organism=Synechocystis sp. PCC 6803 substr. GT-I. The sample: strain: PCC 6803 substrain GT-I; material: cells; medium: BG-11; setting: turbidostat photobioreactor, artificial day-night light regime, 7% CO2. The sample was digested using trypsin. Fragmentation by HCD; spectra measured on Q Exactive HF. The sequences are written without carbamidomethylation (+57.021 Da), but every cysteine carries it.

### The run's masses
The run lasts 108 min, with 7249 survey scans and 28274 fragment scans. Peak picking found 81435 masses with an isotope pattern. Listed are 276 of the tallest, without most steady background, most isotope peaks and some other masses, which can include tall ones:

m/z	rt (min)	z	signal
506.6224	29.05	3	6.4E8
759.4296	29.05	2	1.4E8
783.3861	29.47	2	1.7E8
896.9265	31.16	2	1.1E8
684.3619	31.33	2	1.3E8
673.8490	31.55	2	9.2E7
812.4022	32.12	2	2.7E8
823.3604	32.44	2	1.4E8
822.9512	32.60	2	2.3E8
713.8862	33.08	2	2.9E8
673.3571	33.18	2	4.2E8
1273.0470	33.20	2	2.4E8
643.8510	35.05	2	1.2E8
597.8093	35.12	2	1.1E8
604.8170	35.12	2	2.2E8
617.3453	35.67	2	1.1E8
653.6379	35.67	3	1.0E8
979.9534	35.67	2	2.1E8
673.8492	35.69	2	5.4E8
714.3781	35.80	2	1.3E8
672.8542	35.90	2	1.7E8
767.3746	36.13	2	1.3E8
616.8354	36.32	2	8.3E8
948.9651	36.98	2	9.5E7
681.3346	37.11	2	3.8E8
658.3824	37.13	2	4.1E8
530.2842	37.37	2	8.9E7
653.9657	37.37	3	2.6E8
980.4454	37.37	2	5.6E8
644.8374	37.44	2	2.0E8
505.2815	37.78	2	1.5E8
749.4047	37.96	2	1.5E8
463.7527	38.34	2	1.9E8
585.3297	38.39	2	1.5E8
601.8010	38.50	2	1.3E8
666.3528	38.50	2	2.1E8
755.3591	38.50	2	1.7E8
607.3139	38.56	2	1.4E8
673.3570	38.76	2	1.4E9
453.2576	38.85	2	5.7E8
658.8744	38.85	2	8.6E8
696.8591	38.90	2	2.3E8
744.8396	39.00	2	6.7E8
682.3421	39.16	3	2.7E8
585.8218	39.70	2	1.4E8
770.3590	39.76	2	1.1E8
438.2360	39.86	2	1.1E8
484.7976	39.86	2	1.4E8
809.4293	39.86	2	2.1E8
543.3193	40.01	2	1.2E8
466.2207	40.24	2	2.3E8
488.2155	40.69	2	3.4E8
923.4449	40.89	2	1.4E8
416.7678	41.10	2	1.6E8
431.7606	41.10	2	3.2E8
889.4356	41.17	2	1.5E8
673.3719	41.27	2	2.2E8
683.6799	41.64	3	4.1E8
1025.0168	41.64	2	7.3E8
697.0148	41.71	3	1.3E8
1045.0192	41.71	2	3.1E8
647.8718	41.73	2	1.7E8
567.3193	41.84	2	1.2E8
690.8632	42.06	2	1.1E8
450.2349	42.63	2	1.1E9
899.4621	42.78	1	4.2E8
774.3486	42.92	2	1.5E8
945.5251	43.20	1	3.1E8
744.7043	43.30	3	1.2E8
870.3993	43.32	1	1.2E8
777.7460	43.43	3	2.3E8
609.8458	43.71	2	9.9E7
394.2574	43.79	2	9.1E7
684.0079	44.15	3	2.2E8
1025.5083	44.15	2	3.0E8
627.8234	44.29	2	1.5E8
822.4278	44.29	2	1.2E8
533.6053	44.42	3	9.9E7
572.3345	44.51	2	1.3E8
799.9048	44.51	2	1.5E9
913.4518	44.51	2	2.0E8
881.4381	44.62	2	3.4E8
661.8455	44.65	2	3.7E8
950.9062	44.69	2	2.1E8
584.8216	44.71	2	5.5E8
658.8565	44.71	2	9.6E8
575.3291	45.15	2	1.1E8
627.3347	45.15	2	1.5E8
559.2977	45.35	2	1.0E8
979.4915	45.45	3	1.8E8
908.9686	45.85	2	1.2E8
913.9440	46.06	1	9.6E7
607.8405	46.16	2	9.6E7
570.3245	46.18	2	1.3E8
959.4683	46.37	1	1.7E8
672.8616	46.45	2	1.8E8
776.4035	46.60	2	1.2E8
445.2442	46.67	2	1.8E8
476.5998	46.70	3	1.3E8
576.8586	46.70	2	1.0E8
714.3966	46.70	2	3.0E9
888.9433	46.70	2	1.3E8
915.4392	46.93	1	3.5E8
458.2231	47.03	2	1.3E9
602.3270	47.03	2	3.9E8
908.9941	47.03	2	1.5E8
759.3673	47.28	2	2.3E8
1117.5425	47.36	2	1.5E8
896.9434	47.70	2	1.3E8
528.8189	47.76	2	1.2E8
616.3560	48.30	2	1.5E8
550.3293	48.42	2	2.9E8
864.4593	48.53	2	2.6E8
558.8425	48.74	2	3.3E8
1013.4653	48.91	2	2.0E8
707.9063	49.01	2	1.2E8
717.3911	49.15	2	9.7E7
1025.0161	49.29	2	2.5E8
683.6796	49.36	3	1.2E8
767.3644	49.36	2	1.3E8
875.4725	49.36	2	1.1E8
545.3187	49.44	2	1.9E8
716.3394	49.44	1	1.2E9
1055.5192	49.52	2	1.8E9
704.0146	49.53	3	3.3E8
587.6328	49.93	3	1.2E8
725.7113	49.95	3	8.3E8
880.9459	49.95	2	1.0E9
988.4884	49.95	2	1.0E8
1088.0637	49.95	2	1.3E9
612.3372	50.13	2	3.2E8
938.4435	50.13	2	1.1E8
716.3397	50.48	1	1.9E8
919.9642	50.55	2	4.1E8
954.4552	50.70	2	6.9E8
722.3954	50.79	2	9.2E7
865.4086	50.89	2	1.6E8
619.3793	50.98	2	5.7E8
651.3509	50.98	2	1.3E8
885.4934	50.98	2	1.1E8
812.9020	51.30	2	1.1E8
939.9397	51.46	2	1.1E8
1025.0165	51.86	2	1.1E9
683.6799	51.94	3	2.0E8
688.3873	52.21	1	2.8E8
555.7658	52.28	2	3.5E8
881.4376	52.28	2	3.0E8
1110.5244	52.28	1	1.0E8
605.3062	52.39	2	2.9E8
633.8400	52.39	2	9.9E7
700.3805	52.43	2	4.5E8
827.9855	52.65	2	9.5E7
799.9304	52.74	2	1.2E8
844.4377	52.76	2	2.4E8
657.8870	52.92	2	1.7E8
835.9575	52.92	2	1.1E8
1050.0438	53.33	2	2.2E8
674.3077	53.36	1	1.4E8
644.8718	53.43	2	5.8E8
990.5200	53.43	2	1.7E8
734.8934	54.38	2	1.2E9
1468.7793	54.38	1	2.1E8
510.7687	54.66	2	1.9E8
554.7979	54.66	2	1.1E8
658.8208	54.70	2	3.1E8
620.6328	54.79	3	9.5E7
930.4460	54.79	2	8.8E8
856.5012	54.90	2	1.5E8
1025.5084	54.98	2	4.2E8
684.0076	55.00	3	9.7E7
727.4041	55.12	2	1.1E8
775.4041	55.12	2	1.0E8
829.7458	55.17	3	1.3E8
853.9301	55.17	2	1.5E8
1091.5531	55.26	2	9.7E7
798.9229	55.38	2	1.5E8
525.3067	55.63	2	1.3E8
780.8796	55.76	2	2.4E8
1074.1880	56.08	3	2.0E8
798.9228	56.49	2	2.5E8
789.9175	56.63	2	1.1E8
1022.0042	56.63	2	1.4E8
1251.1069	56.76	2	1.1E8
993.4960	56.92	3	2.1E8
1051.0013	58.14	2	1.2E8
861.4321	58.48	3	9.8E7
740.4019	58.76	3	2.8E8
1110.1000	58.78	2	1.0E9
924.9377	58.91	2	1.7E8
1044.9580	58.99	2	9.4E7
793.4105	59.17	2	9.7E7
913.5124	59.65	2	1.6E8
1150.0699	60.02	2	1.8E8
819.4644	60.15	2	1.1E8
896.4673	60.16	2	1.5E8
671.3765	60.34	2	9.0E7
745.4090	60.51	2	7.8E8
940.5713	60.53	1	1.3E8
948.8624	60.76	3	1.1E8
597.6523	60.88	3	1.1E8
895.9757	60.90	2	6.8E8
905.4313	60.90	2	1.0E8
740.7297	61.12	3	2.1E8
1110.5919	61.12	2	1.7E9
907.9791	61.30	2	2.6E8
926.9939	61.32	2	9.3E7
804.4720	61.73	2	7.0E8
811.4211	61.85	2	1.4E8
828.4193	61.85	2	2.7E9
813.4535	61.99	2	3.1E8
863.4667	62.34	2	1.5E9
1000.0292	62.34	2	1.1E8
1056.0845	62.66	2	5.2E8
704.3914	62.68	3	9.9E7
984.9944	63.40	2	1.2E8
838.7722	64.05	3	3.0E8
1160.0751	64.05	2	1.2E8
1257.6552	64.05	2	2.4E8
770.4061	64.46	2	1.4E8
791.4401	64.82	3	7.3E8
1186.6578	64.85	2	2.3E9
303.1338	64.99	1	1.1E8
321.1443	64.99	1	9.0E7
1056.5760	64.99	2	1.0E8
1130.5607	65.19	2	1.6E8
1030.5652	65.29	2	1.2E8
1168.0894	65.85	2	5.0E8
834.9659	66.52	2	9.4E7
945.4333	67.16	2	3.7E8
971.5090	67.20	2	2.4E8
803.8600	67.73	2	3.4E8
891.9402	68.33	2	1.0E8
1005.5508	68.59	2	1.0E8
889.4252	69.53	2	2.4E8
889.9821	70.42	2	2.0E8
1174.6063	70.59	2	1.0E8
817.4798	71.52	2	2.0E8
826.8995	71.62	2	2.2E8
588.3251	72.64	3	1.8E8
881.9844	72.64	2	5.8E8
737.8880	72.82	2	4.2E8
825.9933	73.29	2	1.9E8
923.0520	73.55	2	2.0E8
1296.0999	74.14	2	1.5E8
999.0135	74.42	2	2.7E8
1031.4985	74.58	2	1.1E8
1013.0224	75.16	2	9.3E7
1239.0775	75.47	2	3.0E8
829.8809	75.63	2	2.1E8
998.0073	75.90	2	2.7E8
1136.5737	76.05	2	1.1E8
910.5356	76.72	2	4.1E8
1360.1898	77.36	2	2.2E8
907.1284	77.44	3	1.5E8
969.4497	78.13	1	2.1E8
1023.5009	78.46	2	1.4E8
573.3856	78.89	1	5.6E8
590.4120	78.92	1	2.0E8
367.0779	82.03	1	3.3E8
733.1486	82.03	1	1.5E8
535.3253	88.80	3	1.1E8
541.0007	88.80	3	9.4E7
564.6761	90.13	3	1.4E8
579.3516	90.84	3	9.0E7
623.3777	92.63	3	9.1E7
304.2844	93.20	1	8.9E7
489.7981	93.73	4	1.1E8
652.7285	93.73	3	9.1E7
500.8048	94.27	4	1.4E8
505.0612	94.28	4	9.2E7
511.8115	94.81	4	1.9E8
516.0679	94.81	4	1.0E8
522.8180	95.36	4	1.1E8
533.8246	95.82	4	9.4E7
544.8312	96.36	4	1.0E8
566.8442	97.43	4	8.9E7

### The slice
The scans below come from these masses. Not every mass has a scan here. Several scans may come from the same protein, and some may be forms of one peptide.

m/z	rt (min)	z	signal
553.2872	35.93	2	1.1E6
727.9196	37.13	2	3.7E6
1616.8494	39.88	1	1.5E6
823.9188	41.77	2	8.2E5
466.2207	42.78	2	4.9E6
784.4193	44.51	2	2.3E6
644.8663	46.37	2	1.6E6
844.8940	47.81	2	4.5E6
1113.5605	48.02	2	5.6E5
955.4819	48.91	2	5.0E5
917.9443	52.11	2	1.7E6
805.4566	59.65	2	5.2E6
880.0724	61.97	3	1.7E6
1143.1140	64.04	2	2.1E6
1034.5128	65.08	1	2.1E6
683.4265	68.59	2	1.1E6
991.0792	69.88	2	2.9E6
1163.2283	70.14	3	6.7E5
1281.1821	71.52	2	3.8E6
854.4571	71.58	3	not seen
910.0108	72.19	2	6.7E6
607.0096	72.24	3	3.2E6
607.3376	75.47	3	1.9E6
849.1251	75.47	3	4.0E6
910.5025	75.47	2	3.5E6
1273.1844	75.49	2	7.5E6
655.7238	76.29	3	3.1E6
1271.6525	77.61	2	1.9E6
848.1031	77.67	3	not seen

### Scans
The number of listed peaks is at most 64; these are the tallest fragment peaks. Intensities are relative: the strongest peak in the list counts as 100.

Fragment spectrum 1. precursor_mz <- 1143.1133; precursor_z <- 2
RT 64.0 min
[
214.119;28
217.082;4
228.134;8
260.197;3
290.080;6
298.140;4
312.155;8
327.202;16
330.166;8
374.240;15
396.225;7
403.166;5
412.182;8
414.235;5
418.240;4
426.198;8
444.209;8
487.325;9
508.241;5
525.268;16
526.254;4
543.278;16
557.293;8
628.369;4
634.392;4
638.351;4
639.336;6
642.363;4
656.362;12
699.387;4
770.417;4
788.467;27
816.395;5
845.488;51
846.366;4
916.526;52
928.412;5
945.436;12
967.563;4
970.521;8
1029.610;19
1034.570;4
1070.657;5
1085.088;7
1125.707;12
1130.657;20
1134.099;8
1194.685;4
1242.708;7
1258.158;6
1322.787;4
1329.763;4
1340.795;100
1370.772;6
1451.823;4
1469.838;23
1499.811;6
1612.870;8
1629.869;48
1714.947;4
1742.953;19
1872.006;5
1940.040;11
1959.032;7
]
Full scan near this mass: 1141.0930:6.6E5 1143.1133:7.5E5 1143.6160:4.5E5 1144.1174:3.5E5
Top candidate: VNLSEICEPLTIAGPGFINIK - 99%
Peaks accounted for: b(2) at 214.119, int. SE at 217.082, int. NL at 228.134, y(2) at 260.197, int. CE at 290.080, int. LSE-H2O at 312.155, b(3) at 327.202, int. LSE at 330.166, y(3) at 374.240, b(4)-H2O at 396.225, int. EIC at 403.166, b(4) at 414.235, int. NLSE at 444.209, y(4) at 487.325, b(5)-H2O at 525.268, b(5)-NH3 at 526.254, b(5) at 543.278, a(6) at 628.369, y(5) at 634.392, b(6)-H2O at 638.351, b(6)-NH3 at 639.336, int. PGFINI at 642.363, b(6) at 656.362, y(7) at 788.467, b(7) at 816.395, y(8) at 845.488, y(9) at 916.526, b(8)-NH3 at 928.412, b(8) at 945.436, y(10) at 1029.610, y(11) at 1130.657, y(13)-H2O at 1322.787, y(13) at 1340.795, y(14)-H2O at 1451.823, y(14) at 1469.838, y(15) at 1629.869, y(16) at 1742.953, y(17) at 1872.006, y(18) at 1959.032

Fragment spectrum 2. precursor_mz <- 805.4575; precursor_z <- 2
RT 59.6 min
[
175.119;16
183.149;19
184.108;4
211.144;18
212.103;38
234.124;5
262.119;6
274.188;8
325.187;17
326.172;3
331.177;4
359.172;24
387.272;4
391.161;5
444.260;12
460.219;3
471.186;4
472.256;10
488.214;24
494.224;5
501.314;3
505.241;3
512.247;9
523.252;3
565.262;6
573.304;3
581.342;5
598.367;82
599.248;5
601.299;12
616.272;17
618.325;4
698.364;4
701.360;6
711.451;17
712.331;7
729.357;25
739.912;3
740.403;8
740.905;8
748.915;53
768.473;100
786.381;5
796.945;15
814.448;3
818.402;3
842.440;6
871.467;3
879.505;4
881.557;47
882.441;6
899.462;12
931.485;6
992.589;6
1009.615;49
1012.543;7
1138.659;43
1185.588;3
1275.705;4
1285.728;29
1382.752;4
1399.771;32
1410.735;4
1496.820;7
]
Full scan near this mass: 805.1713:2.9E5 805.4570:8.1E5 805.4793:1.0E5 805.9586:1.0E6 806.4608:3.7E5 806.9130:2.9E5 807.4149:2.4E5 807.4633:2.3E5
Top candidate: IPNFEQLGLPNIVR - 99%
Peaks accounted for: y(1) at 175.119, a(2) at 183.149, int. PN-CO at 184.108, b(2) at 211.144, int. PN at 212.103, int. NF-CO at 234.124, int. NF at 262.119, y(2) at 274.188, b(3) at 325.187, int. PNF at 359.172, y(3) at 387.272, int. NFE at 391.161, a(4) at 444.260, b(4) at 472.256, int. PNFE at 488.214, y(4) at 501.314, a(5) at 573.304, y(5)-NH3 at 581.342, y(5) at 598.367, b(5) at 601.299, int. PNFEQ at 616.272, a(6) at 701.360, y(6) at 711.451, b(6)-NH3 at 712.331, b(6) at 729.357, y(13)-H2O++ at 739.912, y(13)-NH3++ at 740.403, y(13)-NH3++ iso1 at 740.905, y(13)++ at 748.915, y(7) at 768.473, precursor-NH3++ at 796.945, a(7) at 814.448, b(7) at 842.440, a(8) at 871.467, y(8) at 881.557, b(8)-NH3 at 882.441, b(8) at 899.462, y(9)-NH3 at 992.589, y(9) at 1009.615, b(9) at 1012.543, y(10) at 1138.659, y(11) at 1285.728, y(12)-NH3 at 1382.752, y(12) at 1399.771, y(13) at 1496.820

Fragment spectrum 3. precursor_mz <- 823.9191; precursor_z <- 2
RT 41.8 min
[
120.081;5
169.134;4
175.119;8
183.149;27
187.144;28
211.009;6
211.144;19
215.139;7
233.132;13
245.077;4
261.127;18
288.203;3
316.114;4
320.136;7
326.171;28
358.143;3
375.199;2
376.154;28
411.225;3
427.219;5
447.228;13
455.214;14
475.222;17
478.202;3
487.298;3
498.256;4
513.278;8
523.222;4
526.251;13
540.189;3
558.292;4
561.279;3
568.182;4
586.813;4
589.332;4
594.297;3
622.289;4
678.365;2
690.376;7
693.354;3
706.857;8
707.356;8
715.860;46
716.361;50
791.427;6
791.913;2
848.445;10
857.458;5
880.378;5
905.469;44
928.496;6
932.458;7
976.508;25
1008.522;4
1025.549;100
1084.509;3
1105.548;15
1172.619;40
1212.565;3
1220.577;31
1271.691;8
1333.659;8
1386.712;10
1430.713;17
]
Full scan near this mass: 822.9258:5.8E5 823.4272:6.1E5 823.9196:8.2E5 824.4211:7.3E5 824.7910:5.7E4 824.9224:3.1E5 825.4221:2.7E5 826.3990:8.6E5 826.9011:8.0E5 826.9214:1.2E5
Top candidate: M[+15.9949]LDVFPANQQAQIR - 99%
Peaks accounted for: Imm-F at 120.081, y(1) at 175.119, a(2) at 233.132, b(2) at 261.127, y(2) at 288.203, b(3)-H2O at 358.143, b(3) at 376.154, b(4)-CH4SO at 411.225, a(4) at 447.228, b(4) at 475.222, y(4) at 487.298, y(9)++ at 513.278, b(5)-CH4SO at 558.292, y(10)++ at 586.813, a(5) at 594.297, b(5) at 622.289, y(7) at 857.458, y(8) at 928.496, y(9)-NH3 at 1008.522, y(9) at 1025.549, y(10) at 1172.619, y(11) at 1271.691, y(12) at 1386.712

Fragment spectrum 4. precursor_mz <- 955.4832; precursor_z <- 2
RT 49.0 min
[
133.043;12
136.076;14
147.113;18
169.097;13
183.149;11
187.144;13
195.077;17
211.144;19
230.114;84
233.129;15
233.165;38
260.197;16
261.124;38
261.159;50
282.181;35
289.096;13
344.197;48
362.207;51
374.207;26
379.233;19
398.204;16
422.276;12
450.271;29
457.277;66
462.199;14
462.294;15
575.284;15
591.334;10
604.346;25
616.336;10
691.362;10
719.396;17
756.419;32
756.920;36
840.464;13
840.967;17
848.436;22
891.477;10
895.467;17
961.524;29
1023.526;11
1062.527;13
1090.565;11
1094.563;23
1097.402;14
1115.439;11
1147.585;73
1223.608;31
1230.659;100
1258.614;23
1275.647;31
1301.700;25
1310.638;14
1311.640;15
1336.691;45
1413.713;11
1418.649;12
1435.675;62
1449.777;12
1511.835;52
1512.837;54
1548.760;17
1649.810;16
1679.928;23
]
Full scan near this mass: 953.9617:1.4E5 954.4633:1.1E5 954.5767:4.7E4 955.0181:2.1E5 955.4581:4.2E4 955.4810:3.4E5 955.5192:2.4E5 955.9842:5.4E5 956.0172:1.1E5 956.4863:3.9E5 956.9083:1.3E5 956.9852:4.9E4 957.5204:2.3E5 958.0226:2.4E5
Top candidate: IFTLCQGELEQETTLK - 99%
Peaks accounted for: Imm-C(cam) at 133.043, y(1) at 147.113, a(2) at 233.165, y(2) at 260.197, b(2) at 261.159, b(3)-H2O at 344.197, b(3) at 362.207, b(4)-H2O at 457.277, y(4) at 462.294, y(5) at 591.334, y(6) at 719.396, y(7) at 848.436, y(8) at 961.524, b(9) at 1062.527, y(9) at 1090.565, y(10) at 1147.585, y(11)-NH3 at 1258.614, y(11) at 1275.647, y(12)-NH3 at 1418.649, y(12) at 1435.675, y(13) at 1548.760, y(14) at 1649.810

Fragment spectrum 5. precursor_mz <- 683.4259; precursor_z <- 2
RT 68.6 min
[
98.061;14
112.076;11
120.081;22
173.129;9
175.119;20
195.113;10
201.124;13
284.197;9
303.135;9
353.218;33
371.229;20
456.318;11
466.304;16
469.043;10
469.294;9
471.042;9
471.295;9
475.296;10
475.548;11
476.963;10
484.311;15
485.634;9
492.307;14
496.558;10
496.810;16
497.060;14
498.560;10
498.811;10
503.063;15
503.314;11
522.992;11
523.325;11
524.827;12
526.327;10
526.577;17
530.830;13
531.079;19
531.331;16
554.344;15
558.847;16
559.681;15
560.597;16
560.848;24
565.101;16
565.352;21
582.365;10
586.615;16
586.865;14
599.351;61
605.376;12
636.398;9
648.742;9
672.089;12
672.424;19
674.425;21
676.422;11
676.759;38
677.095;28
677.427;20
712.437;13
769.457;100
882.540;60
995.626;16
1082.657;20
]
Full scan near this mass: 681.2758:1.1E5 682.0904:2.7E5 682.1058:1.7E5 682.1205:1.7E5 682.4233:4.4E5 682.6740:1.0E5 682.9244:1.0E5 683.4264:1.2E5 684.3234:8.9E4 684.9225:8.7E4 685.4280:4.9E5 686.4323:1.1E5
Top candidate: LGLSLLGIPVLDR - 99%
Peaks accounted for: y(1) at 175.119, b(3) at 284.197, b(4)-H2O at 353.218, b(4) at 371.229, a(5) at 456.318, b(5)-H2O at 466.304, b(5) at 484.311, y(5) at 599.351, precursor-H2O++ at 674.425, y(6) at 712.437, y(7) at 769.457, y(8) at 882.540, y(9) at 995.626, y(10) at 1082.657

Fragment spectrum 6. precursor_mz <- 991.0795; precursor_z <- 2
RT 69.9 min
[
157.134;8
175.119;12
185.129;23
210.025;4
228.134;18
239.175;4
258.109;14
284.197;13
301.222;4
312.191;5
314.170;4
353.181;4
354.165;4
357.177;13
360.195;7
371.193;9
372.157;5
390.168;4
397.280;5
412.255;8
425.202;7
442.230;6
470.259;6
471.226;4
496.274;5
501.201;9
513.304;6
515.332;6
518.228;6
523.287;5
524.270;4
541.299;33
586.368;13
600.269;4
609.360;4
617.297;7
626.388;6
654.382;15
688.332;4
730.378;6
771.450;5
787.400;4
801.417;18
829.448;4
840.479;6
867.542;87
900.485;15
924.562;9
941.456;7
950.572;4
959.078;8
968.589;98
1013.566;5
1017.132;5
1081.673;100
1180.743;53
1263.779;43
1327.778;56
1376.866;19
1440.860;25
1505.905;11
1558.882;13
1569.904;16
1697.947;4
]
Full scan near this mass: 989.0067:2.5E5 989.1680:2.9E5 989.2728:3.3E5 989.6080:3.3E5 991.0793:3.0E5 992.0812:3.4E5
Top candidate: ALVQEIM[+15.9949]VITPAIANLIR - 99%
Peaks accounted for: a(2) at 157.134, y(1) at 175.119, b(2) at 185.129, int. VQ at 228.134, int. QE at 258.109, b(3) at 284.197, int. ITP at 312.191, int. QEI-H2O at 353.181, int. VQE at 357.177, int. IM[+15.9949]V at 360.195, int. QEI at 371.193, int. EIM[+15.9949]-H2O at 372.157, int. EIM[+15.9949] at 390.168, b(4) at 412.255, int. LVQE at 470.259, a(5) at 513.304, y(4) at 515.332, int. QEIM[+15.9949] at 518.228, b(5)-H2O at 523.287, b(5)-NH3 at 524.270, b(5) at 541.299, y(5) at 586.368, a(6) at 626.388, b(6) at 654.382, b(7) at 801.417, y(15)-H2O++ at 840.479, y(8) at 867.542, b(8) at 900.485, y(9)-H2O at 950.572, precursor-CH4SO++ at 959.078, y(9) at 968.589, b(9) at 1013.566, y(10) at 1081.673, y(11) at 1180.743, y(12)-CH4SO at 1263.779, y(12) at 1327.778, y(13)-CH4SO at 1376.866, y(13) at 1440.860, y(14)-CH4SO at 1505.905, y(14) at 1569.904

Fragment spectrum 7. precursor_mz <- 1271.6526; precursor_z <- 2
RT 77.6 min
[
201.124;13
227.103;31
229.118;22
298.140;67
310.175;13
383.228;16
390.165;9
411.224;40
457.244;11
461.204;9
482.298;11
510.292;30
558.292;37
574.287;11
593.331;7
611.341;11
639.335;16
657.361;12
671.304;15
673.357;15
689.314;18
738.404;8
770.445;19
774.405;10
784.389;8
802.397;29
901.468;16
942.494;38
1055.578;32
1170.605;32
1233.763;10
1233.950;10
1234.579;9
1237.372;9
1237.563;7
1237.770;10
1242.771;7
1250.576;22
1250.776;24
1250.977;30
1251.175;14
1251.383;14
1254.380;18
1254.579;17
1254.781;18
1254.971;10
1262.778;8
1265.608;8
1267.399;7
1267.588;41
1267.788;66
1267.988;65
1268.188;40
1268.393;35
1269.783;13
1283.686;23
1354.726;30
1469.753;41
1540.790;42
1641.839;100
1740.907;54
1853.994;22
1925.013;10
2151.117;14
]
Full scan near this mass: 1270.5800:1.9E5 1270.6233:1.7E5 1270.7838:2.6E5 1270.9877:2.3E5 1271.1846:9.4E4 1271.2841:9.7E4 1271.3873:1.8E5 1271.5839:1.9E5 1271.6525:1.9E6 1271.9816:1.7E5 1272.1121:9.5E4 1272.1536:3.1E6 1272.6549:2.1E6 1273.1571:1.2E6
Top candidate: EVYPEALVTADALDIGDLVTFYK - 99%
Peaks accounted for: a(2) at 201.124, int. PE at 227.103, b(2) at 229.118, int. PEA at 298.140, y(2) at 310.175, int. YPE at 390.165, int. PEAL at 411.224, y(3) at 457.244, int. YPEA at 461.204, int. PEALV at 510.292, y(4) at 558.292, int. PEALVT at 611.341, y(5) at 657.361, b(6)-H2O at 671.304, b(6) at 689.314, y(6) at 770.445, a(7) at 774.405, b(7)-H2O at 784.389, b(7) at 802.397, b(8) at 901.468, y(8) at 942.494, y(9) at 1055.578, y(10) at 1170.605, y(11) at 1283.686, y(12) at 1354.726, y(13) at 1469.753, y(14) at 1540.790, y(15) at 1641.839, y(16) at 1740.907, y(17) at 1853.994, y(18) at 1925.013, y(20) at 2151.117

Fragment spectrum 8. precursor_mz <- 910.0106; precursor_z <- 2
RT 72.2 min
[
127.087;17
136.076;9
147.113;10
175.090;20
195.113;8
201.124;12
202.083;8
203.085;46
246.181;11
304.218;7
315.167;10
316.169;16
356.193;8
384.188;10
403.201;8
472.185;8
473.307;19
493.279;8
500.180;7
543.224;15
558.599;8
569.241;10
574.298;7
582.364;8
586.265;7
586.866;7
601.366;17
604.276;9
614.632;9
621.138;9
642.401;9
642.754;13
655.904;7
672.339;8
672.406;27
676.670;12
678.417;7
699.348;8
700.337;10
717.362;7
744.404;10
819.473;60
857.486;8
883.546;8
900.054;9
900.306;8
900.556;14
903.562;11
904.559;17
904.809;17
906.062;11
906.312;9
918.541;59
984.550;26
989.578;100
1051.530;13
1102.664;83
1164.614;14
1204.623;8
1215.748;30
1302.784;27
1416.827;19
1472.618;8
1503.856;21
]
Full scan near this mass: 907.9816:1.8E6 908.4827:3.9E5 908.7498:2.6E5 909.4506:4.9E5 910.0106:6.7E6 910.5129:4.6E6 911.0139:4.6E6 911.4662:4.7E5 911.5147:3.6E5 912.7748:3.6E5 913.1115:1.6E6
Top candidate: AMLSNSLLAVFAQNLVK - 99%
Peaks accounted for: y(1) at 147.113, a(2) at 175.090, int. LS at 201.124, int. SN at 202.083, b(2) at 203.085, y(2) at 246.181, int. LSN at 315.167, b(3) at 316.169, int. QNL at 356.193, b(4) at 403.201, y(4) at 473.307, b(6)-H2O at 586.265, y(5) at 601.366, b(6) at 604.276, y(6) at 672.406, b(7)-H2O at 699.348, b(7)-NH3 at 700.337, b(7) at 717.362, y(7) at 819.473, y(8) at 918.541, y(9) at 989.578, y(10) at 1102.664, y(11) at 1215.748, y(12) at 1302.784, y(13) at 1416.827, y(14) at 1503.856

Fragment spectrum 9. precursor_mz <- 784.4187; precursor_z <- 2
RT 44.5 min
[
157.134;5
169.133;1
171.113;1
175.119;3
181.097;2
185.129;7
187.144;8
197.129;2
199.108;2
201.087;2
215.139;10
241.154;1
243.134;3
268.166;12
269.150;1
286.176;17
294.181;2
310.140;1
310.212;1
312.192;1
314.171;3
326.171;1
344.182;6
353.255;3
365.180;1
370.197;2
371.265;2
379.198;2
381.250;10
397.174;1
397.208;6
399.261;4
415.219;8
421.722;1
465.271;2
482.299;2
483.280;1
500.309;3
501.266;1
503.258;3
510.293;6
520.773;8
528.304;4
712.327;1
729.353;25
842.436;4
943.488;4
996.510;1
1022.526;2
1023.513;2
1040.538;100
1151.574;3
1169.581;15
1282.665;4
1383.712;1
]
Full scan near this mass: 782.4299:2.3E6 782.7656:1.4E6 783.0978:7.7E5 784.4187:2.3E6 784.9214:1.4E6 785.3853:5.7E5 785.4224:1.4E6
Top candidate: ALTLEPTLPEAQER - 99%
Peaks accounted for: a(2) at 157.134, int. PT-CO at 171.113, y(1) at 175.119, int. PT-H2O at 181.097, b(2) at 185.129, int. LT-CO at 187.144, int. LT-H2O at 197.129, int. PT at 199.108, int. EA at 201.087, int. LT at 215.139, int. LE at 243.134, b(3)-H2O at 268.166, b(3) at 286.176, int. PTL-H2O at 294.181, int. PTL at 312.192, int. TLE-H2O at 326.171, int. TLE at 344.182, a(4) at 371.265, b(4)-H2O at 381.250, b(4) at 399.261, y(7)++ at 421.722, a(5) at 500.309, y(4) at 503.258, b(5)-H2O at 510.293, y(9)++ at 520.773, b(5) at 528.304, y(6)-NH3 at 712.327, y(6) at 729.353, y(7) at 842.436, y(8) at 943.488, y(9)-H2O at 1022.526, y(9)-NH3 at 1023.513, y(9) at 1040.538, y(10)-H2O at 1151.574, y(10) at 1169.581, y(11) at 1282.665, y(12) at 1383.712

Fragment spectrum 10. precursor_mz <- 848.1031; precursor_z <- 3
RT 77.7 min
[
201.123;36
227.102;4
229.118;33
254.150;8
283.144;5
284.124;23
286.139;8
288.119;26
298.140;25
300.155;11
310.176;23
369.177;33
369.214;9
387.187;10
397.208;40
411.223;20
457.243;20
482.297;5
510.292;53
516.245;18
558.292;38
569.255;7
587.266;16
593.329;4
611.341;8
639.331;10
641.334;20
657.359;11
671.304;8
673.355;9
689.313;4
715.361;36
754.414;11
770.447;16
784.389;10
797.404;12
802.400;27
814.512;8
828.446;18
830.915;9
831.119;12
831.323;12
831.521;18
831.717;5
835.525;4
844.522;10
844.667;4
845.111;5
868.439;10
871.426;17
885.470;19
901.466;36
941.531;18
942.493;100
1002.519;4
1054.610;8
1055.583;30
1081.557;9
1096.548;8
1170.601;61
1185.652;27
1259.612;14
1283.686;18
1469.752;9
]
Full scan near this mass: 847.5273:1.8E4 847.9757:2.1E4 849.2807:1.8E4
The same neutral mass as scan 7, at another charge and at about the same time. Recurring here: scan 7's y(4), y(5), y(6), y(8), y(9), y(10), y(11) and y(13).
Top candidate: EVYPEALVTADALDIGDLVTFYK - 99%
Peaks accounted for: a(2) at 201.123, int. PE at 227.102, b(2) at 229.118, int. DIG at 286.139, int. TAD at 288.119, int. PEA at 298.140, int. DAL at 300.155, y(2) at 310.176, int. VTAD at 387.187, int. PEAL at 411.223, y(3) at 457.243, int. PEALV at 510.292, y(4) at 558.292, int. PEALVT at 611.341, y(5) at 657.359, b(6)-H2O at 671.304, b(6) at 689.313, y(6) at 770.447, b(7)-H2O at 784.389, b(7) at 802.400, y(7)-NH3 at 868.439, y(7) at 885.470, b(8) at 901.466, y(8) at 942.493, b(9) at 1002.519, y(9) at 1055.583, y(10) at 1170.601, b(12) at 1259.612, y(11) at 1283.686, y(13) at 1469.752

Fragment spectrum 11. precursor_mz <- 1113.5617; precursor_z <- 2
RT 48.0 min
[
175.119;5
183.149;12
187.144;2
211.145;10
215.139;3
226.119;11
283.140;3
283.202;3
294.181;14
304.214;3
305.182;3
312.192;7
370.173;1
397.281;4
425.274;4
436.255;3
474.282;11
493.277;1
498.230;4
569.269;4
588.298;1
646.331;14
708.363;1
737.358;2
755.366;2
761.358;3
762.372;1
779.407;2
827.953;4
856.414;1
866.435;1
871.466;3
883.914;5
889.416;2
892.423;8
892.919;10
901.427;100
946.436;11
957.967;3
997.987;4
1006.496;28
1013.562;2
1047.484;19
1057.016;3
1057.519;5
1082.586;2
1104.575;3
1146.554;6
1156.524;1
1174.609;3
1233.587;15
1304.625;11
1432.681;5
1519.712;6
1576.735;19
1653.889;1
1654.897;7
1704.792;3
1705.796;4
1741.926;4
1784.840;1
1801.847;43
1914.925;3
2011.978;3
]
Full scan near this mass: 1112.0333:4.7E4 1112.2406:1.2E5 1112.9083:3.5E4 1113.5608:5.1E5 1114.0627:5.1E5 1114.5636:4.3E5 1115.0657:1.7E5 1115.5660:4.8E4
Top candidate: LTPLPQGSQASVTGQDGDWLR - 99%
Peaks accounted for: y(1) at 175.119, int. PL-CO at 183.149, a(2) at 187.144, int. PL at 211.145, b(2) at 215.139, int. PQ at 226.119, int. PQG at 283.140, b(3)-H2O at 294.181, b(3) at 312.192, int. PQGS at 370.173, a(4) at 397.281, b(4) at 425.274, int. PLPQ at 436.255, y(3) at 474.282, int. PLPQG at 493.277, int. PQGSQ at 498.230, int. PQGSQA at 569.269, y(5) at 646.331, y(6) at 761.358, y(7) at 889.416, y(17)-H2O++ at 892.423, y(17)-NH3++ at 892.919, y(17)++ at 901.427, y(8) at 946.436, y(18)++ at 957.967, y(19)-NH3++ at 997.987, y(19)++ at 1006.496, y(9) at 1047.484, y(20)++ at 1057.016, y(20)++ iso1 at 1057.519, y(10) at 1146.554, y(11) at 1233.587, y(12) at 1304.625, y(13) at 1432.681, y(14) at 1519.712, y(15) at 1576.735, y(16) at 1704.792, y(16) iso1 at 1705.796, y(17) at 1801.847, y(18) at 1914.925, y(19) at 2011.978

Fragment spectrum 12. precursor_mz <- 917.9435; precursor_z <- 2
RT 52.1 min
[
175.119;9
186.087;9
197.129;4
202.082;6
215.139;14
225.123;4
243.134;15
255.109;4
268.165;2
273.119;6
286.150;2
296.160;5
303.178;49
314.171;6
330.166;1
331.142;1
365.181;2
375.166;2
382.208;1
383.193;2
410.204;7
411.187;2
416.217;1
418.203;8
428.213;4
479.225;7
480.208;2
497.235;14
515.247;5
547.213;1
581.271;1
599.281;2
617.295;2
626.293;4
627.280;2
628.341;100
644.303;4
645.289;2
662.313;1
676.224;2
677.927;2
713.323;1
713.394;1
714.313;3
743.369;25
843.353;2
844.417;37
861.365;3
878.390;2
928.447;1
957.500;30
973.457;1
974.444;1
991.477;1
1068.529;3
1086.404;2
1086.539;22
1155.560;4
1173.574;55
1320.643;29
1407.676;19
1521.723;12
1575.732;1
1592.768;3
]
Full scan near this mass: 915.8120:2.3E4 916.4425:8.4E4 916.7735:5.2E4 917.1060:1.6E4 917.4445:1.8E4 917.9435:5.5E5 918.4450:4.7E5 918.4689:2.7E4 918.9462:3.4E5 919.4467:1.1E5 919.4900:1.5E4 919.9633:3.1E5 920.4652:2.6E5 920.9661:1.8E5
Top candidate: ELANSFSELTDPIDQR - 99%
Peaks accounted for: y(1) at 175.119, int. AN at 186.087, int. NS at 202.082, a(2) at 215.139, b(2)-H2O at 225.123, b(2) at 243.134, int. ANS-H2O at 255.109, int. ANS at 273.119, y(2)-NH3 at 286.150, b(3)-H2O at 296.160, y(2) at 303.178, b(3) at 314.171, int. SEL at 330.166, b(4)-H2O at 410.204, b(4)-NH3 at 411.187, y(3) at 418.203, b(4) at 428.213, b(5)-H2O at 497.235, b(5) at 515.247, y(5) at 628.341, b(6)-H2O at 644.303, b(6)-NH3 at 645.289, b(6) at 662.313, y(6) at 743.369, y(7) at 844.417, b(8)-NH3 at 861.365, b(8) at 878.390, y(8) at 957.500, b(9)-H2O at 973.457, b(9)-NH3 at 974.444, b(9) at 991.477, y(9)-H2O at 1068.529, y(9) at 1086.539, y(10)-H2O at 1155.560, y(10) at 1173.574, y(11) at 1320.643, y(12) at 1407.676, y(13) at 1521.723, y(14)-NH3 at 1575.732, y(14) at 1592.768

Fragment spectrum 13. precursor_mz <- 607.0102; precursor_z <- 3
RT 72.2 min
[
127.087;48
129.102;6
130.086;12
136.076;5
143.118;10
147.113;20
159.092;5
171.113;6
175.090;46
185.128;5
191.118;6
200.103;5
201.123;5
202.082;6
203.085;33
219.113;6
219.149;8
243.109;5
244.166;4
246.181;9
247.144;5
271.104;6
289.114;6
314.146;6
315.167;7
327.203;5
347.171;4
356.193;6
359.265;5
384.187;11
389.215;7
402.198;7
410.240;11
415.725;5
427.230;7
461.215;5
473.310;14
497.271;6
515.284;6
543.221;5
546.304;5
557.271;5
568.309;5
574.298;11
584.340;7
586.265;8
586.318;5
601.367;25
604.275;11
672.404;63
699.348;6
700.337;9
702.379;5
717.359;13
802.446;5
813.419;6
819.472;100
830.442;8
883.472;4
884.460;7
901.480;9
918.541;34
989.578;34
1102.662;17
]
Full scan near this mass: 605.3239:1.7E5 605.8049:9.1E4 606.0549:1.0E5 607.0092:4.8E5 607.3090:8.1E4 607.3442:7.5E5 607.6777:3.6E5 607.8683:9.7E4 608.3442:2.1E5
Same neutral mass as scan 8, at another charge and at about the same time. Recurring here: scan 8's y(2), y(4), y(5), y(6), y(7), y(8), y(9) and y(10).
Top candidate: AMLSNSLLAVFAQNLVK - 99%
Peaks accounted for: y(1)-H2O at 129.102, y(1)-NH3 at 130.086, int. AV-CO at 143.118, y(1) at 147.113, int. AV at 171.113, a(2) at 175.090, int. LA at 185.128, int. FA-CO at 191.118, int. AQ at 200.103, int. LS at 201.123, int. SN at 202.082, b(2) at 203.085, int. FA at 219.113, int. VF-CO at 219.149, int. QN at 243.109, y(2) at 246.181, int. VF at 247.144, int. SNS-H2O at 271.104, int. SNS at 289.114, int. AQN at 314.146, int. LSN at 315.167, int. NLV at 327.203, int. FAQ at 347.171, int. QNL at 356.193, y(3) at 359.265, int. AVFA at 389.215, int. LSNS at 402.198, y(7)++ at 410.240, int. AQNL at 427.230, int. FAQN at 461.215, y(4) at 473.310, y(5)-NH3 at 584.340, b(6)-H2O at 586.265, y(5) at 601.367, b(6) at 604.275, y(6) at 672.404, b(7)-H2O at 699.348, b(7)-NH3 at 700.337, b(7) at 717.359, y(7)-NH3 at 802.446, b(8)-NH3 at 813.419, y(7) at 819.472, b(8) at 830.442, b(9)-H2O at 883.472, b(9)-NH3 at 884.460, b(9) at 901.480, y(8) at 918.541, y(9) at 989.578, y(10) at 1102.662

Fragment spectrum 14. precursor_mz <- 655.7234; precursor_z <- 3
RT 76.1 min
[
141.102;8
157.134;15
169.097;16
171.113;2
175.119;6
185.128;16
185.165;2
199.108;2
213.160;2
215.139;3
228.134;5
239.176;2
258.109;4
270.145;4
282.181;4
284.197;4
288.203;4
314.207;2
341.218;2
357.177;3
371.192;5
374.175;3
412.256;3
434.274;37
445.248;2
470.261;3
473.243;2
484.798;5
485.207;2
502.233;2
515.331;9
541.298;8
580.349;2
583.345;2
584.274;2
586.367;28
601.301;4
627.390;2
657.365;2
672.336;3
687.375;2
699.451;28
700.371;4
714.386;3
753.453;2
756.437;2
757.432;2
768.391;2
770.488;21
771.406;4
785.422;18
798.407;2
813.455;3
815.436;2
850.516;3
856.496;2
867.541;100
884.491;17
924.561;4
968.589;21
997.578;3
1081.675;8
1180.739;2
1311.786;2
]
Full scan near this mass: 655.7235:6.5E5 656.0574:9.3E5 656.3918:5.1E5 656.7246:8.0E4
Against scan 6, the neutral mass is about 16.00 Da lighter. The peaks in common include that scan's b(5), y(1), y(4), y(5), y(8), y(9), y(10) and y(11). Moved by the same mass: scan 6's b(7) to 785.422, b(8) to 884.491, b(9) to 997.578, y(12) to 1311.786.
Top candidate: ALVQEIMVITPAIANLIR - 99%
Peaks accounted for: int. PA-CO at 141.102, a(2) at 157.134, int. PA at 169.097, int. TP-CO at 171.113, y(1) at 175.119, b(2) at 185.128, int. LV-CO at 185.165, int. TP at 199.108, int. LV at 213.160, int. IT at 215.139, int. VQ at 228.134, int. QE at 258.109, int. TPA at 270.145, int. PAI at 282.181, b(3) at 284.197, y(2) at 288.203, int. VIT at 314.207, int. LVQ at 341.218, int. VQE at 357.177, int. QEI at 371.192, int. EIM at 374.175, b(4) at 412.256, y(8)++ at 434.274, int. MVIT at 445.248, int. LVQE at 470.261, int. EIMV at 473.243, y(9)++ at 484.798, int. QEIM at 502.233, y(4) at 515.331, b(5) at 541.298, int. PAIANL at 580.349, y(5) at 586.367, y(6) at 699.451, a(7) at 757.432, b(7)-NH3 at 768.391, y(7) at 770.488, b(7) at 785.422, y(8)-NH3 at 850.516, a(8) at 856.496, y(8) at 867.541, b(8) at 884.491, y(9) at 968.589, b(9) at 997.578, y(10) at 1081.675, y(11) at 1180.739, y(12) at 1311.786

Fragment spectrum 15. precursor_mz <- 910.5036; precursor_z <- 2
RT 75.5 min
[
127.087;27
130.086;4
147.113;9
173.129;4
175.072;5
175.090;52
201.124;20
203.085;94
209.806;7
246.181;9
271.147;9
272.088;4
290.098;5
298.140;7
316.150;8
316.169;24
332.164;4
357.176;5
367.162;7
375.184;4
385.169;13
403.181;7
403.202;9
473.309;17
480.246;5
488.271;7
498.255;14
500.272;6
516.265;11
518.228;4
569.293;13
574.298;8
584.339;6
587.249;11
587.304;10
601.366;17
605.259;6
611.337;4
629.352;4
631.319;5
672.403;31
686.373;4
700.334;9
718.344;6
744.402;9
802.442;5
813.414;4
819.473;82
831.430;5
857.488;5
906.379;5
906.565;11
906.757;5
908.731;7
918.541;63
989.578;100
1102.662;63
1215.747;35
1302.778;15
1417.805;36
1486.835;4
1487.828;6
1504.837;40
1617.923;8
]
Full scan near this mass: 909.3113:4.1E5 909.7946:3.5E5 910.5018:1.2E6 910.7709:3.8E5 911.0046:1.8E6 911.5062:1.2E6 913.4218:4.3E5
Relative to scan 13, this peptide measures about 0.98 Da heavier. The peaks in common include scan 13's y(2), y(4), y(5), y(6), y(7), y(8), y(9) and y(10). Moved by the same mass: scan 13's b(6) to 605.259, b(7) to 718.344, b(8) to 831.430.
Top candidate: AMLSN[+0.9840]SLLAVFAQNLVK - 99%
Peaks accounted for: y(1)-NH3 at 130.086, y(1) at 147.113, int. LS-CO at 173.129, a(2) at 175.090, int. LS at 201.124, b(2) at 203.085, y(2) at 246.181, int. SN[+0.9840]S-H2O at 272.088, int. SN[+0.9840]S at 290.098, int. LSN[+0.9840]-H2O at 298.140, int. LSN[+0.9840] at 316.150, b(3) at 316.169, int. MLS at 332.164, int. LSN[+0.9840]S at 403.181, b(4) at 403.202, y(4) at 473.309, b(5) at 518.228, y(5)-NH3 at 584.339, b(6)-H2O at 587.249, y(5) at 601.366, b(6) at 605.259, y(6) at 672.403, b(7)-H2O at 700.334, b(7) at 718.344, y(14)-NH3++ at 744.402, y(7)-NH3 at 802.442, b(8)-H2O at 813.414, y(7) at 819.473, b(8) at 831.430, y(8) at 918.541, y(9) at 989.578, y(10) at 1102.662, y(11) at 1215.747, y(12) at 1302.778, y(13) at 1417.805, y(14)-H2O at 1486.835, y(14)-H2O iso1 at 1487.828, y(14) at 1504.837, y(15) at 1617.923

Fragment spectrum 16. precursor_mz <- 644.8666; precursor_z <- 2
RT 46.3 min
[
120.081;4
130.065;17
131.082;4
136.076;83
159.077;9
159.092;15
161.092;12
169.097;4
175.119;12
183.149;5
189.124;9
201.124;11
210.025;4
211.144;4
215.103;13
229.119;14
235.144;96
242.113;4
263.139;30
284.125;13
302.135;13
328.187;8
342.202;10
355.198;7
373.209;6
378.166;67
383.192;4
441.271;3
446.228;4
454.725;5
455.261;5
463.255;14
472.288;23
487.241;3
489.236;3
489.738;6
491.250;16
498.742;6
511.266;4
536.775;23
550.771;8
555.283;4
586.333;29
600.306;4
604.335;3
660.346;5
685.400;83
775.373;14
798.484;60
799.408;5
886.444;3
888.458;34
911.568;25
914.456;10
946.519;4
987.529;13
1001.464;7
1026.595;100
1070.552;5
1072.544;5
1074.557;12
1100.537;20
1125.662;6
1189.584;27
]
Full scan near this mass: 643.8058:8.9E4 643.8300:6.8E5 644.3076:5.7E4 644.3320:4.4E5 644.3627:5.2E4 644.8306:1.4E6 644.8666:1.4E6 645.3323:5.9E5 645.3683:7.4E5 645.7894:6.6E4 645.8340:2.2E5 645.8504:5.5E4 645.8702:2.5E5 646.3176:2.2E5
Top candidate: YVDLIVNPTVR - 99%
Peaks accounted for: Imm-Y at 136.076, y(1) at 175.119, int. TV at 201.124, int. VD at 215.103, int. DL at 229.119, a(2) at 235.144, b(2) at 263.139, int. VDL at 328.187, int. DLI at 342.202, b(3) at 378.166, int. VDLI at 441.271, y(4)-NH3 at 455.261, a(4) at 463.255, y(4) at 472.288, b(4) at 491.250, y(5) at 586.333, b(5) at 604.335, y(6) at 685.400, y(7) at 798.484, y(8) at 911.568, y(9) at 1026.595, y(10) at 1125.662

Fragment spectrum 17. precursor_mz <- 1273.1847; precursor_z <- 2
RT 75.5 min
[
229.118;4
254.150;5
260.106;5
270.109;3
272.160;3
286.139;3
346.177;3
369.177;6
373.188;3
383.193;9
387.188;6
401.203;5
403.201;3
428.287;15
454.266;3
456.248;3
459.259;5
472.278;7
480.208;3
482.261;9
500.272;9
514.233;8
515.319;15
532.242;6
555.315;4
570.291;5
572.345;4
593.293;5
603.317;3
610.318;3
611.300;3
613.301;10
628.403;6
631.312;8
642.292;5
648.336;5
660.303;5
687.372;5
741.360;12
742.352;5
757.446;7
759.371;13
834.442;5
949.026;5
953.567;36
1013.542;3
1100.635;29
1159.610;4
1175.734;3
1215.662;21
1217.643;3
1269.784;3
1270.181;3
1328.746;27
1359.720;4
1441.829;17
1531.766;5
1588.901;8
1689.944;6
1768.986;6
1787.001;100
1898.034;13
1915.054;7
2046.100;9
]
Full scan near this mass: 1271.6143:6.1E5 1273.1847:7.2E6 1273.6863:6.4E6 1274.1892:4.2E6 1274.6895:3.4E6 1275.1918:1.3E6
Top candidate: VEGTLMQPTFIIDFPVEISPLAK - 99%
Peaks accounted for: b(2) at 229.118, int. GTL-H2O at 254.150, int. MQ at 260.106, int. GTL at 272.160, b(3) at 286.139, int. TLM at 346.177, b(4)-H2O at 369.177, int. LMQ at 373.188, b(4) at 387.188, int. EGTL at 401.203, int. GTLM at 403.201, y(4) at 428.287, int. PTFI at 459.259, a(5) at 472.278, b(5)-H2O at 482.261, b(5) at 500.272, y(5) at 515.319, int. PTFII at 572.345, a(6) at 603.317, b(6)-H2O at 613.301, y(6) at 628.403, b(6) at 631.312, int. PTFIID at 687.372, b(7)-H2O at 741.360, b(7)-NH3 at 742.352, y(7) at 757.446, b(7) at 759.371, y(17)-H2O++ at 949.026, y(9) at 953.567, y(10) at 1100.635, y(11) at 1215.662, y(12) at 1328.746, y(13) at 1441.829, y(14) at 1588.901, y(15) at 1689.944, y(16)-H2O at 1768.986, y(16) at 1787.001, y(17)-NH3 at 1898.034, y(17) at 1915.054, y(18) at 2046.100

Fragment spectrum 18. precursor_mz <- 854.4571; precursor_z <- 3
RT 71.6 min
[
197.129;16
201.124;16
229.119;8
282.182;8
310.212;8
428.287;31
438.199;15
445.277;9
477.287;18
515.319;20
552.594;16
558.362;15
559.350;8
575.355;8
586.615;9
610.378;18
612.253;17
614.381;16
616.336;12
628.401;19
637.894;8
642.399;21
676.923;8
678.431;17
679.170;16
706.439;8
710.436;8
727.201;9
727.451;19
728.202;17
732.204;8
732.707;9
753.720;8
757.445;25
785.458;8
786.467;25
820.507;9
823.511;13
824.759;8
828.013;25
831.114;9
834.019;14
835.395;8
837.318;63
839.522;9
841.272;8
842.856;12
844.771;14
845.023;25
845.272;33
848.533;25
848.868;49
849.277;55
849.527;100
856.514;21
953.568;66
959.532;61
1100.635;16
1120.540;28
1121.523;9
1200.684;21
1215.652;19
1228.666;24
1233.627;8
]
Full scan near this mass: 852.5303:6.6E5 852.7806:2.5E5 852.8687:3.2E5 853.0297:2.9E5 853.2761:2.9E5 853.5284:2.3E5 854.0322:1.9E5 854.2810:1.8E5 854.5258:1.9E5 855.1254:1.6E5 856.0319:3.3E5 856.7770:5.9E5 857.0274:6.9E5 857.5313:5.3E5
Compared with scan 17, this peptide measures about 15.99 Da heavier. The peaks in common include that scan's b(2), y(4), y(5), y(6), y(7), y(9), y(10) and y(11).
Top candidate: VEGTLM[+15.9949]QPTFIIDFPVEISPLAK - 99%
Peaks accounted for: a(2) at 201.124, b(2) at 229.119, int. PLA at 282.182, y(4) at 428.287, y(9)++ at 477.287, y(5) at 515.319, y(6) at 628.401, y(7) at 757.445, y(8) at 856.514, y(9) at 953.568, y(10) at 1100.635, b(10) at 1120.540, y(11) at 1215.652, b(11) at 1233.627

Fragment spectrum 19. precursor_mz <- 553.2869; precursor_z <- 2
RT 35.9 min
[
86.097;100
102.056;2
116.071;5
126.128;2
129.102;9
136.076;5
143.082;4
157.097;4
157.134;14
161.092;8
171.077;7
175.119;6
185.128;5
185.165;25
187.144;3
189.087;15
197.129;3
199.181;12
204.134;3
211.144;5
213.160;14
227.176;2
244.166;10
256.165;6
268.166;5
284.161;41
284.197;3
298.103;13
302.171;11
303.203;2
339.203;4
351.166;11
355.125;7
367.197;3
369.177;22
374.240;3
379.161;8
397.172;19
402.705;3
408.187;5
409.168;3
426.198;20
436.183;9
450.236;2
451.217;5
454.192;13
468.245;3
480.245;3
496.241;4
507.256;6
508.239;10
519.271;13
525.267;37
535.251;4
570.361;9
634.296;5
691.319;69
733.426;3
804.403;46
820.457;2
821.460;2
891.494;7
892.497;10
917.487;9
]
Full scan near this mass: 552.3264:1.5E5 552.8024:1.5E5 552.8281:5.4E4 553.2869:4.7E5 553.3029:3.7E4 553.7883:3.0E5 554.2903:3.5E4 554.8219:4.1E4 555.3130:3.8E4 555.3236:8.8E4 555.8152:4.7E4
Top candidate: STIIGDCLAR - 99%
Peaks accounted for: Imm-L/I at 86.097, int. LA-CO at 157.134, a(2) at 161.092, b(2)-H2O at 171.077, y(1) at 175.119, int. LA at 185.128, b(2) at 189.087, int. II-CO at 199.181, int. II at 227.176, b(3)-H2O at 284.161, b(3) at 302.171, y(7)++ at 402.705, y(4) at 519.271, y(5) at 634.296, y(6) at 691.319, y(7) at 804.403, y(8) at 917.487
Another precursor seems to contribute: VLASYPVAVGK (2+), giving y(2) at 204.134, b(2) at 213.160, b(3) at 284.197, y(3) at 303.203, y(4) at 374.240, y(6) at 570.361, y(7) at 733.426, y(8) at 820.457, y(9) at 891.494

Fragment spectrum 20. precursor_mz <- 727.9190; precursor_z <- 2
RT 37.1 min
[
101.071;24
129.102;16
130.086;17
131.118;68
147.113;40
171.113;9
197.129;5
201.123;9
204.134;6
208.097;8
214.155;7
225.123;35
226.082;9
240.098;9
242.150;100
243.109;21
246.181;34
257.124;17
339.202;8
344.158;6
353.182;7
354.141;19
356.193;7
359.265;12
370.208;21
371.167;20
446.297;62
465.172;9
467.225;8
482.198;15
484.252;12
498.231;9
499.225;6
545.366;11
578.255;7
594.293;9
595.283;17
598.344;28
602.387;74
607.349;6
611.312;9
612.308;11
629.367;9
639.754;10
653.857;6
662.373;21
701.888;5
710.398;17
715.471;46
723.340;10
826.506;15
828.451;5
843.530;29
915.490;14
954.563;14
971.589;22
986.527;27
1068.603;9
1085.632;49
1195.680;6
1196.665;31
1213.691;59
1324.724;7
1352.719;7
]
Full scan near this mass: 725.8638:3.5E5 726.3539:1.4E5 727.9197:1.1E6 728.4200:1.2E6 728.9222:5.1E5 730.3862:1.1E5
Top candidate: LQQNQQLGVSLVK - 99%
Peaks accounted for: Imm-Q at 101.071, y(1)-H2O at 129.102, y(1)-NH3 at 130.086, y(1) at 147.113, int. LG at 171.113, int. SL at 201.123, a(2) at 214.155, b(2)-NH3 at 225.123, b(2) at 242.150, int. QN at 243.109, y(2) at 246.181, int. QQ at 257.124, b(3)-NH3 at 353.182, y(3) at 359.265, b(3) at 370.208, int. QQN at 371.167, y(4) at 446.297, b(4)-NH3 at 467.225, b(4) at 484.252, int. QQNQ at 499.225, y(5) at 545.366, b(5)-H2O at 594.293, b(5)-NH3 at 595.283, y(11)-H2O++ at 598.344, y(6) at 602.387, y(11)++ at 607.349, b(5) at 612.308, y(12)-H2O++ at 662.373, y(7) at 715.471, b(6)-NH3 at 723.340, y(8)-NH3 at 826.506, y(8) at 843.530, y(9)-NH3 at 954.563, y(9) at 971.589, y(10)-NH3 at 1068.603, y(10) at 1085.632, y(11)-H2O at 1195.680, y(11)-NH3 at 1196.665, y(11) at 1213.691, y(12)-NH3 at 1324.724

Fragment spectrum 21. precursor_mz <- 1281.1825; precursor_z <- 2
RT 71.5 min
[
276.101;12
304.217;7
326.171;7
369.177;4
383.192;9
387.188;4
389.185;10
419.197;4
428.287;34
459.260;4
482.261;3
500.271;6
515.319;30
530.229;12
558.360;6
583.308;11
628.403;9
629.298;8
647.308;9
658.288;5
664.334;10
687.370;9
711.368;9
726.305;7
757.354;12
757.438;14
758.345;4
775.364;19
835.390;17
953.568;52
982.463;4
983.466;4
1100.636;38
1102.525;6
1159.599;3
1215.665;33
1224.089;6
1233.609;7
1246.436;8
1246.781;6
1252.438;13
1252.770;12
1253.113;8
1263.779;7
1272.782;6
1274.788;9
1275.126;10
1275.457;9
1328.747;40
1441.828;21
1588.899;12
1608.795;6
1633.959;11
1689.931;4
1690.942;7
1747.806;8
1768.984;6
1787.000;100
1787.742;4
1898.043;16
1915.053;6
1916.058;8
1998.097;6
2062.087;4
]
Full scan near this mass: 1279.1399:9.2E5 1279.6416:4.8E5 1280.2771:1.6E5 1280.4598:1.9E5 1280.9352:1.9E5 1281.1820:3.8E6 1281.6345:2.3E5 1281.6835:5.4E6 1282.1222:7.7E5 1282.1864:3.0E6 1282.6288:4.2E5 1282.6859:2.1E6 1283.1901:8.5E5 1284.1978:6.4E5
Same neutral mass as scan 18, in a different charge state and at about the same time. Shared peaks include that scan's b(11), y(4), y(5), y(6), y(7), y(9), y(10) and y(11).
Top candidate: VEGTLM[+15.9949]QPTFIIDFPVEISPLAK - 99%
Peaks accounted for: int. M[+15.9949]Q at 276.101, int. PVE at 326.171, b(4)-H2O at 369.177, b(4) at 387.188, int. LM[+15.9949]Q at 389.185, int. GTLM[+15.9949] at 419.197, y(4) at 428.287, int. PTFI at 459.260, b(5)-H2O at 482.261, b(5) at 500.271, y(5) at 515.319, b(6)-CH4SO at 583.308, y(6) at 628.403, b(6)-H2O at 629.298, b(6) at 647.308, int. PTFIID at 687.370, b(7)-CH4SO at 711.368, b(7)-H2O at 757.354, y(7) at 757.438, b(7)-NH3 at 758.345, b(7) at 775.364, y(9) at 953.568, y(10) at 1100.636, b(10)-H2O at 1102.525, y(11) at 1215.665, b(11) at 1233.609, y(12) at 1328.747, y(13) at 1441.828, y(14) at 1588.899, b(14) at 1608.795, y(15) at 1689.931, y(15) iso1 at 1690.942, y(16)-H2O at 1768.984, y(16) at 1787.000, y(17)-NH3 at 1898.043, y(17) at 1915.053, y(17) iso1 at 1916.058, y(18)-CH4SO at 1998.097, y(18) at 2062.087

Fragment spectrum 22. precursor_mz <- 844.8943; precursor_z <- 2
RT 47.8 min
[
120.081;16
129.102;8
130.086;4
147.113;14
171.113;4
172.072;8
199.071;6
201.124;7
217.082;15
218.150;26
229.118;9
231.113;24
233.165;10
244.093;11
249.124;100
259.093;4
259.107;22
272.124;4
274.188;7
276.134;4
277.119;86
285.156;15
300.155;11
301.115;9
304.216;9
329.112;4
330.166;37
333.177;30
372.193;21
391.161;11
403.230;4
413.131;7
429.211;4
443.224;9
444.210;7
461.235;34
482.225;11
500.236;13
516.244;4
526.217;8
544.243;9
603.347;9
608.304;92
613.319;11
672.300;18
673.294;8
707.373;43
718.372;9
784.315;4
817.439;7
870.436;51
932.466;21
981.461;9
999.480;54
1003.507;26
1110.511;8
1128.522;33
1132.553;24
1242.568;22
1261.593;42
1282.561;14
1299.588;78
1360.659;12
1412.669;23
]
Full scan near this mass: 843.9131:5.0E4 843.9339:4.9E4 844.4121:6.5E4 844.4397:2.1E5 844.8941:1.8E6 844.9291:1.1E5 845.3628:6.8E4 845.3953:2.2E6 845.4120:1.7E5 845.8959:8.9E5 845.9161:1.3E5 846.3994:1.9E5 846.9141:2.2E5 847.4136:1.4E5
Top candidate: EFLGNEEYVFQDAK - 99%
Peaks accounted for: Imm-F at 120.081, y(1)-H2O at 129.102, y(1)-NH3 at 130.086, y(1) at 147.113, int. LG at 171.113, int. GN at 172.072, y(2)-NH3 at 201.124, y(2) at 218.150, int. NE at 244.093, a(2) at 249.124, int. EE at 259.093, b(2)-H2O at 259.107, int. FQ at 276.134, b(2) at 277.119, int. LGN at 285.156, int. GNE at 301.115, y(3) at 333.177, b(3)-H2O at 372.193, int. FQD at 391.161, b(4)-H2O at 429.211, y(4)-H2O at 443.224, y(4)-NH3 at 444.210, y(4) at 461.235, b(5)-NH3 at 544.243, y(5) at 608.304, b(6)-H2O at 672.300, y(6) at 707.373, y(7) at 870.436, y(8)-H2O at 981.461, y(8) at 999.480, y(9)-H2O at 1110.511, y(9) at 1128.522, y(10) at 1242.568, y(11)-NH3 at 1282.561, y(11) at 1299.588, y(12) at 1412.669
Another precursor seems to contribute: TDLVEEADVDSLEVR (2+), giving b(2) at 217.082, y(2) at 274.188, b(3) at 330.166, y(3) at 403.230, y(5) at 603.347, y(6) at 718.372, y(7) at 817.439, y(8) at 932.466, y(9) at 1003.507, y(10) at 1132.553, y(11) at 1261.593, y(12) at 1360.659

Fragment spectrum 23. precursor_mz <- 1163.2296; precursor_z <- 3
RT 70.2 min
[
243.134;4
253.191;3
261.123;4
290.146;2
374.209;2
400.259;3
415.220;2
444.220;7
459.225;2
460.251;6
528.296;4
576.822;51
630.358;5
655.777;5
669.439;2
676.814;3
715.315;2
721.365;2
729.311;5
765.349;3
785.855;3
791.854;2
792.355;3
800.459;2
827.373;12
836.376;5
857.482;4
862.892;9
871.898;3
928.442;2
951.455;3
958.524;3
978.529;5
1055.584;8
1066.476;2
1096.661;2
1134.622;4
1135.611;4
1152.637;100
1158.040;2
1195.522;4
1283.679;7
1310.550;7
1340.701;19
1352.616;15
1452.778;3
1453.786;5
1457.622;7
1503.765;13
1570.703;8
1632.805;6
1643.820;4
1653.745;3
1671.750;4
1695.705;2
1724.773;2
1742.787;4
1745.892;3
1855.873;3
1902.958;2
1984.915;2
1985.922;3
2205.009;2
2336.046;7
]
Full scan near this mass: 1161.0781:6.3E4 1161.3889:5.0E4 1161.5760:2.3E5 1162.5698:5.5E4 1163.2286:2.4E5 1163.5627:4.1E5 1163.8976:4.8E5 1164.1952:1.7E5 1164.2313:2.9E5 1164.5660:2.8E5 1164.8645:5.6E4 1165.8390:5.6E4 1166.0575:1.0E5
Top candidate: AAGDLEAHSVDEDFLTALEYGMPPTGGLGIGIDR - 99%
Peaks accounted for: int. LE at 243.134, y(2) at 290.146, int. TALE at 415.220, y(4) at 460.251, y(11)++ at 528.296, y(12)++ at 576.822, y(6) at 630.358, b(13)++ at 655.777, b(14)++ at 729.311, b(8) at 765.349, b(15)++ at 785.855, y(8) at 800.459, b(16)-H2O++ at 827.373, b(16)++ at 836.376, y(9) at 857.482, b(17)-H2O++ at 862.892, b(17)++ at 871.898, b(18)++ at 928.442, b(10) at 951.455, y(10) at 958.524, y(11) at 1055.584, b(11) at 1066.476, y(12)-H2O at 1134.622, y(12)-NH3 at 1135.611, y(12) at 1152.637, b(12) at 1195.522, y(13) at 1283.679, b(13) at 1310.550, y(14) at 1340.701, b(14) at 1457.622, y(15) at 1503.765, b(15) at 1570.703, y(16) at 1632.805, b(16)-H2O at 1653.745, b(16) at 1671.750, b(17)-H2O at 1724.773, b(17) at 1742.787, y(17) at 1745.892, b(18) at 1855.873, b(19) at 1984.915, b(19) iso1 at 1985.922, b(21) at 2205.009, b(22) at 2336.046

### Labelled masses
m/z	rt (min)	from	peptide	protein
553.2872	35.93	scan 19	STIIGDCLAR	argS
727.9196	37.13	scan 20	LQQNQQLGVSLVK	argS
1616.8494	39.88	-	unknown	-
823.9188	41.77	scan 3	M[+15.9949]LDVFPANQQAQIR	pilT
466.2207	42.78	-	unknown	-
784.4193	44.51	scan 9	ALTLEPTLPEAQER	Sll1628 protein (P73719)
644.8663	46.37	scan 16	YVDLIVNPTVR	lysS
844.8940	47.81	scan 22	EFLGNEEYVFQDAK	sll1304
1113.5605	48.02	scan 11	LTPLPQGSQASVTGQDGDWLR	amiA
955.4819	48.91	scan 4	IFTLCQGELEQETTLK	ABC transporter (P74140)
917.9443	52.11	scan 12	ELANSFSELTDPIDQR	lysS
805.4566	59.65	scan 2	IPNFEQLGLPNIVR	pilT
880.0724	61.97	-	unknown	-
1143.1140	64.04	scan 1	VNLSEICEPLTIAGPGFINIK	argS
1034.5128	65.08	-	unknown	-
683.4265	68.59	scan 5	LGLSLLGIPVLDR	argS
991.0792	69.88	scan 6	ALVQEIM[+15.9949]VITPAIANLIR	pilT
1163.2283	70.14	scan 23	AAGDLEAHSVDEDFLTALEYGMPPTGGLGIGIDR	lysS
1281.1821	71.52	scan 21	VEGTLM[+15.9949]QPTFIIDFPVEISPLAK	lysS
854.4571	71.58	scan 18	VEGTLM[+15.9949]QPTFIIDFPVEISPLAK	lysS
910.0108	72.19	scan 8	AMLSNSLLAVFAQNLVK	pilT
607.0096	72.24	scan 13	AMLSNSLLAVFAQNLVK	pilT
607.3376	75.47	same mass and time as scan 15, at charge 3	AMLSN[+0.9840]SLLAVFAQNLVK	pilT
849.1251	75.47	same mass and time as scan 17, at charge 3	VEGTLMQPTFIIDFPVEISPLAK	lysS
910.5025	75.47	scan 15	AMLSN[+0.9840]SLLAVFAQNLVK	pilT
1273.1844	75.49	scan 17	VEGTLMQPTFIIDFPVEISPLAK	lysS
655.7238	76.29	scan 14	ALVQEIMVITPAIANLIR	pilT
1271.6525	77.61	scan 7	EVYPEALVTADALDIGDLVTFYK	argS
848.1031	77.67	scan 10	EVYPEALVTADALDIGDLVTFYK	argS

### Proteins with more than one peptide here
- Scans 1, 5, 7, 10, 19 and 20: 5 peptides of Arginine--tRNA ligase (argS, Q55486). These scans cover residues 69-89, 102-114, 139-148, 179-201 and 571-583 of its 584 residues.
- Scans 2, 3, 6, 8, 13, 14 and 15: 4 peptides of Twitching motility protein (pilT, P74463). These scans cover residues 107-120, 244-274 and 286-303 of its 369 residues.
- Scans 12, 16, 17, 18, 21 and 23: 4 peptides of Lysine--tRNA ligase (lysS, P73443). These scans cover residues 171-181, 380-402, 422-437 and 448-481 of its 510 residues.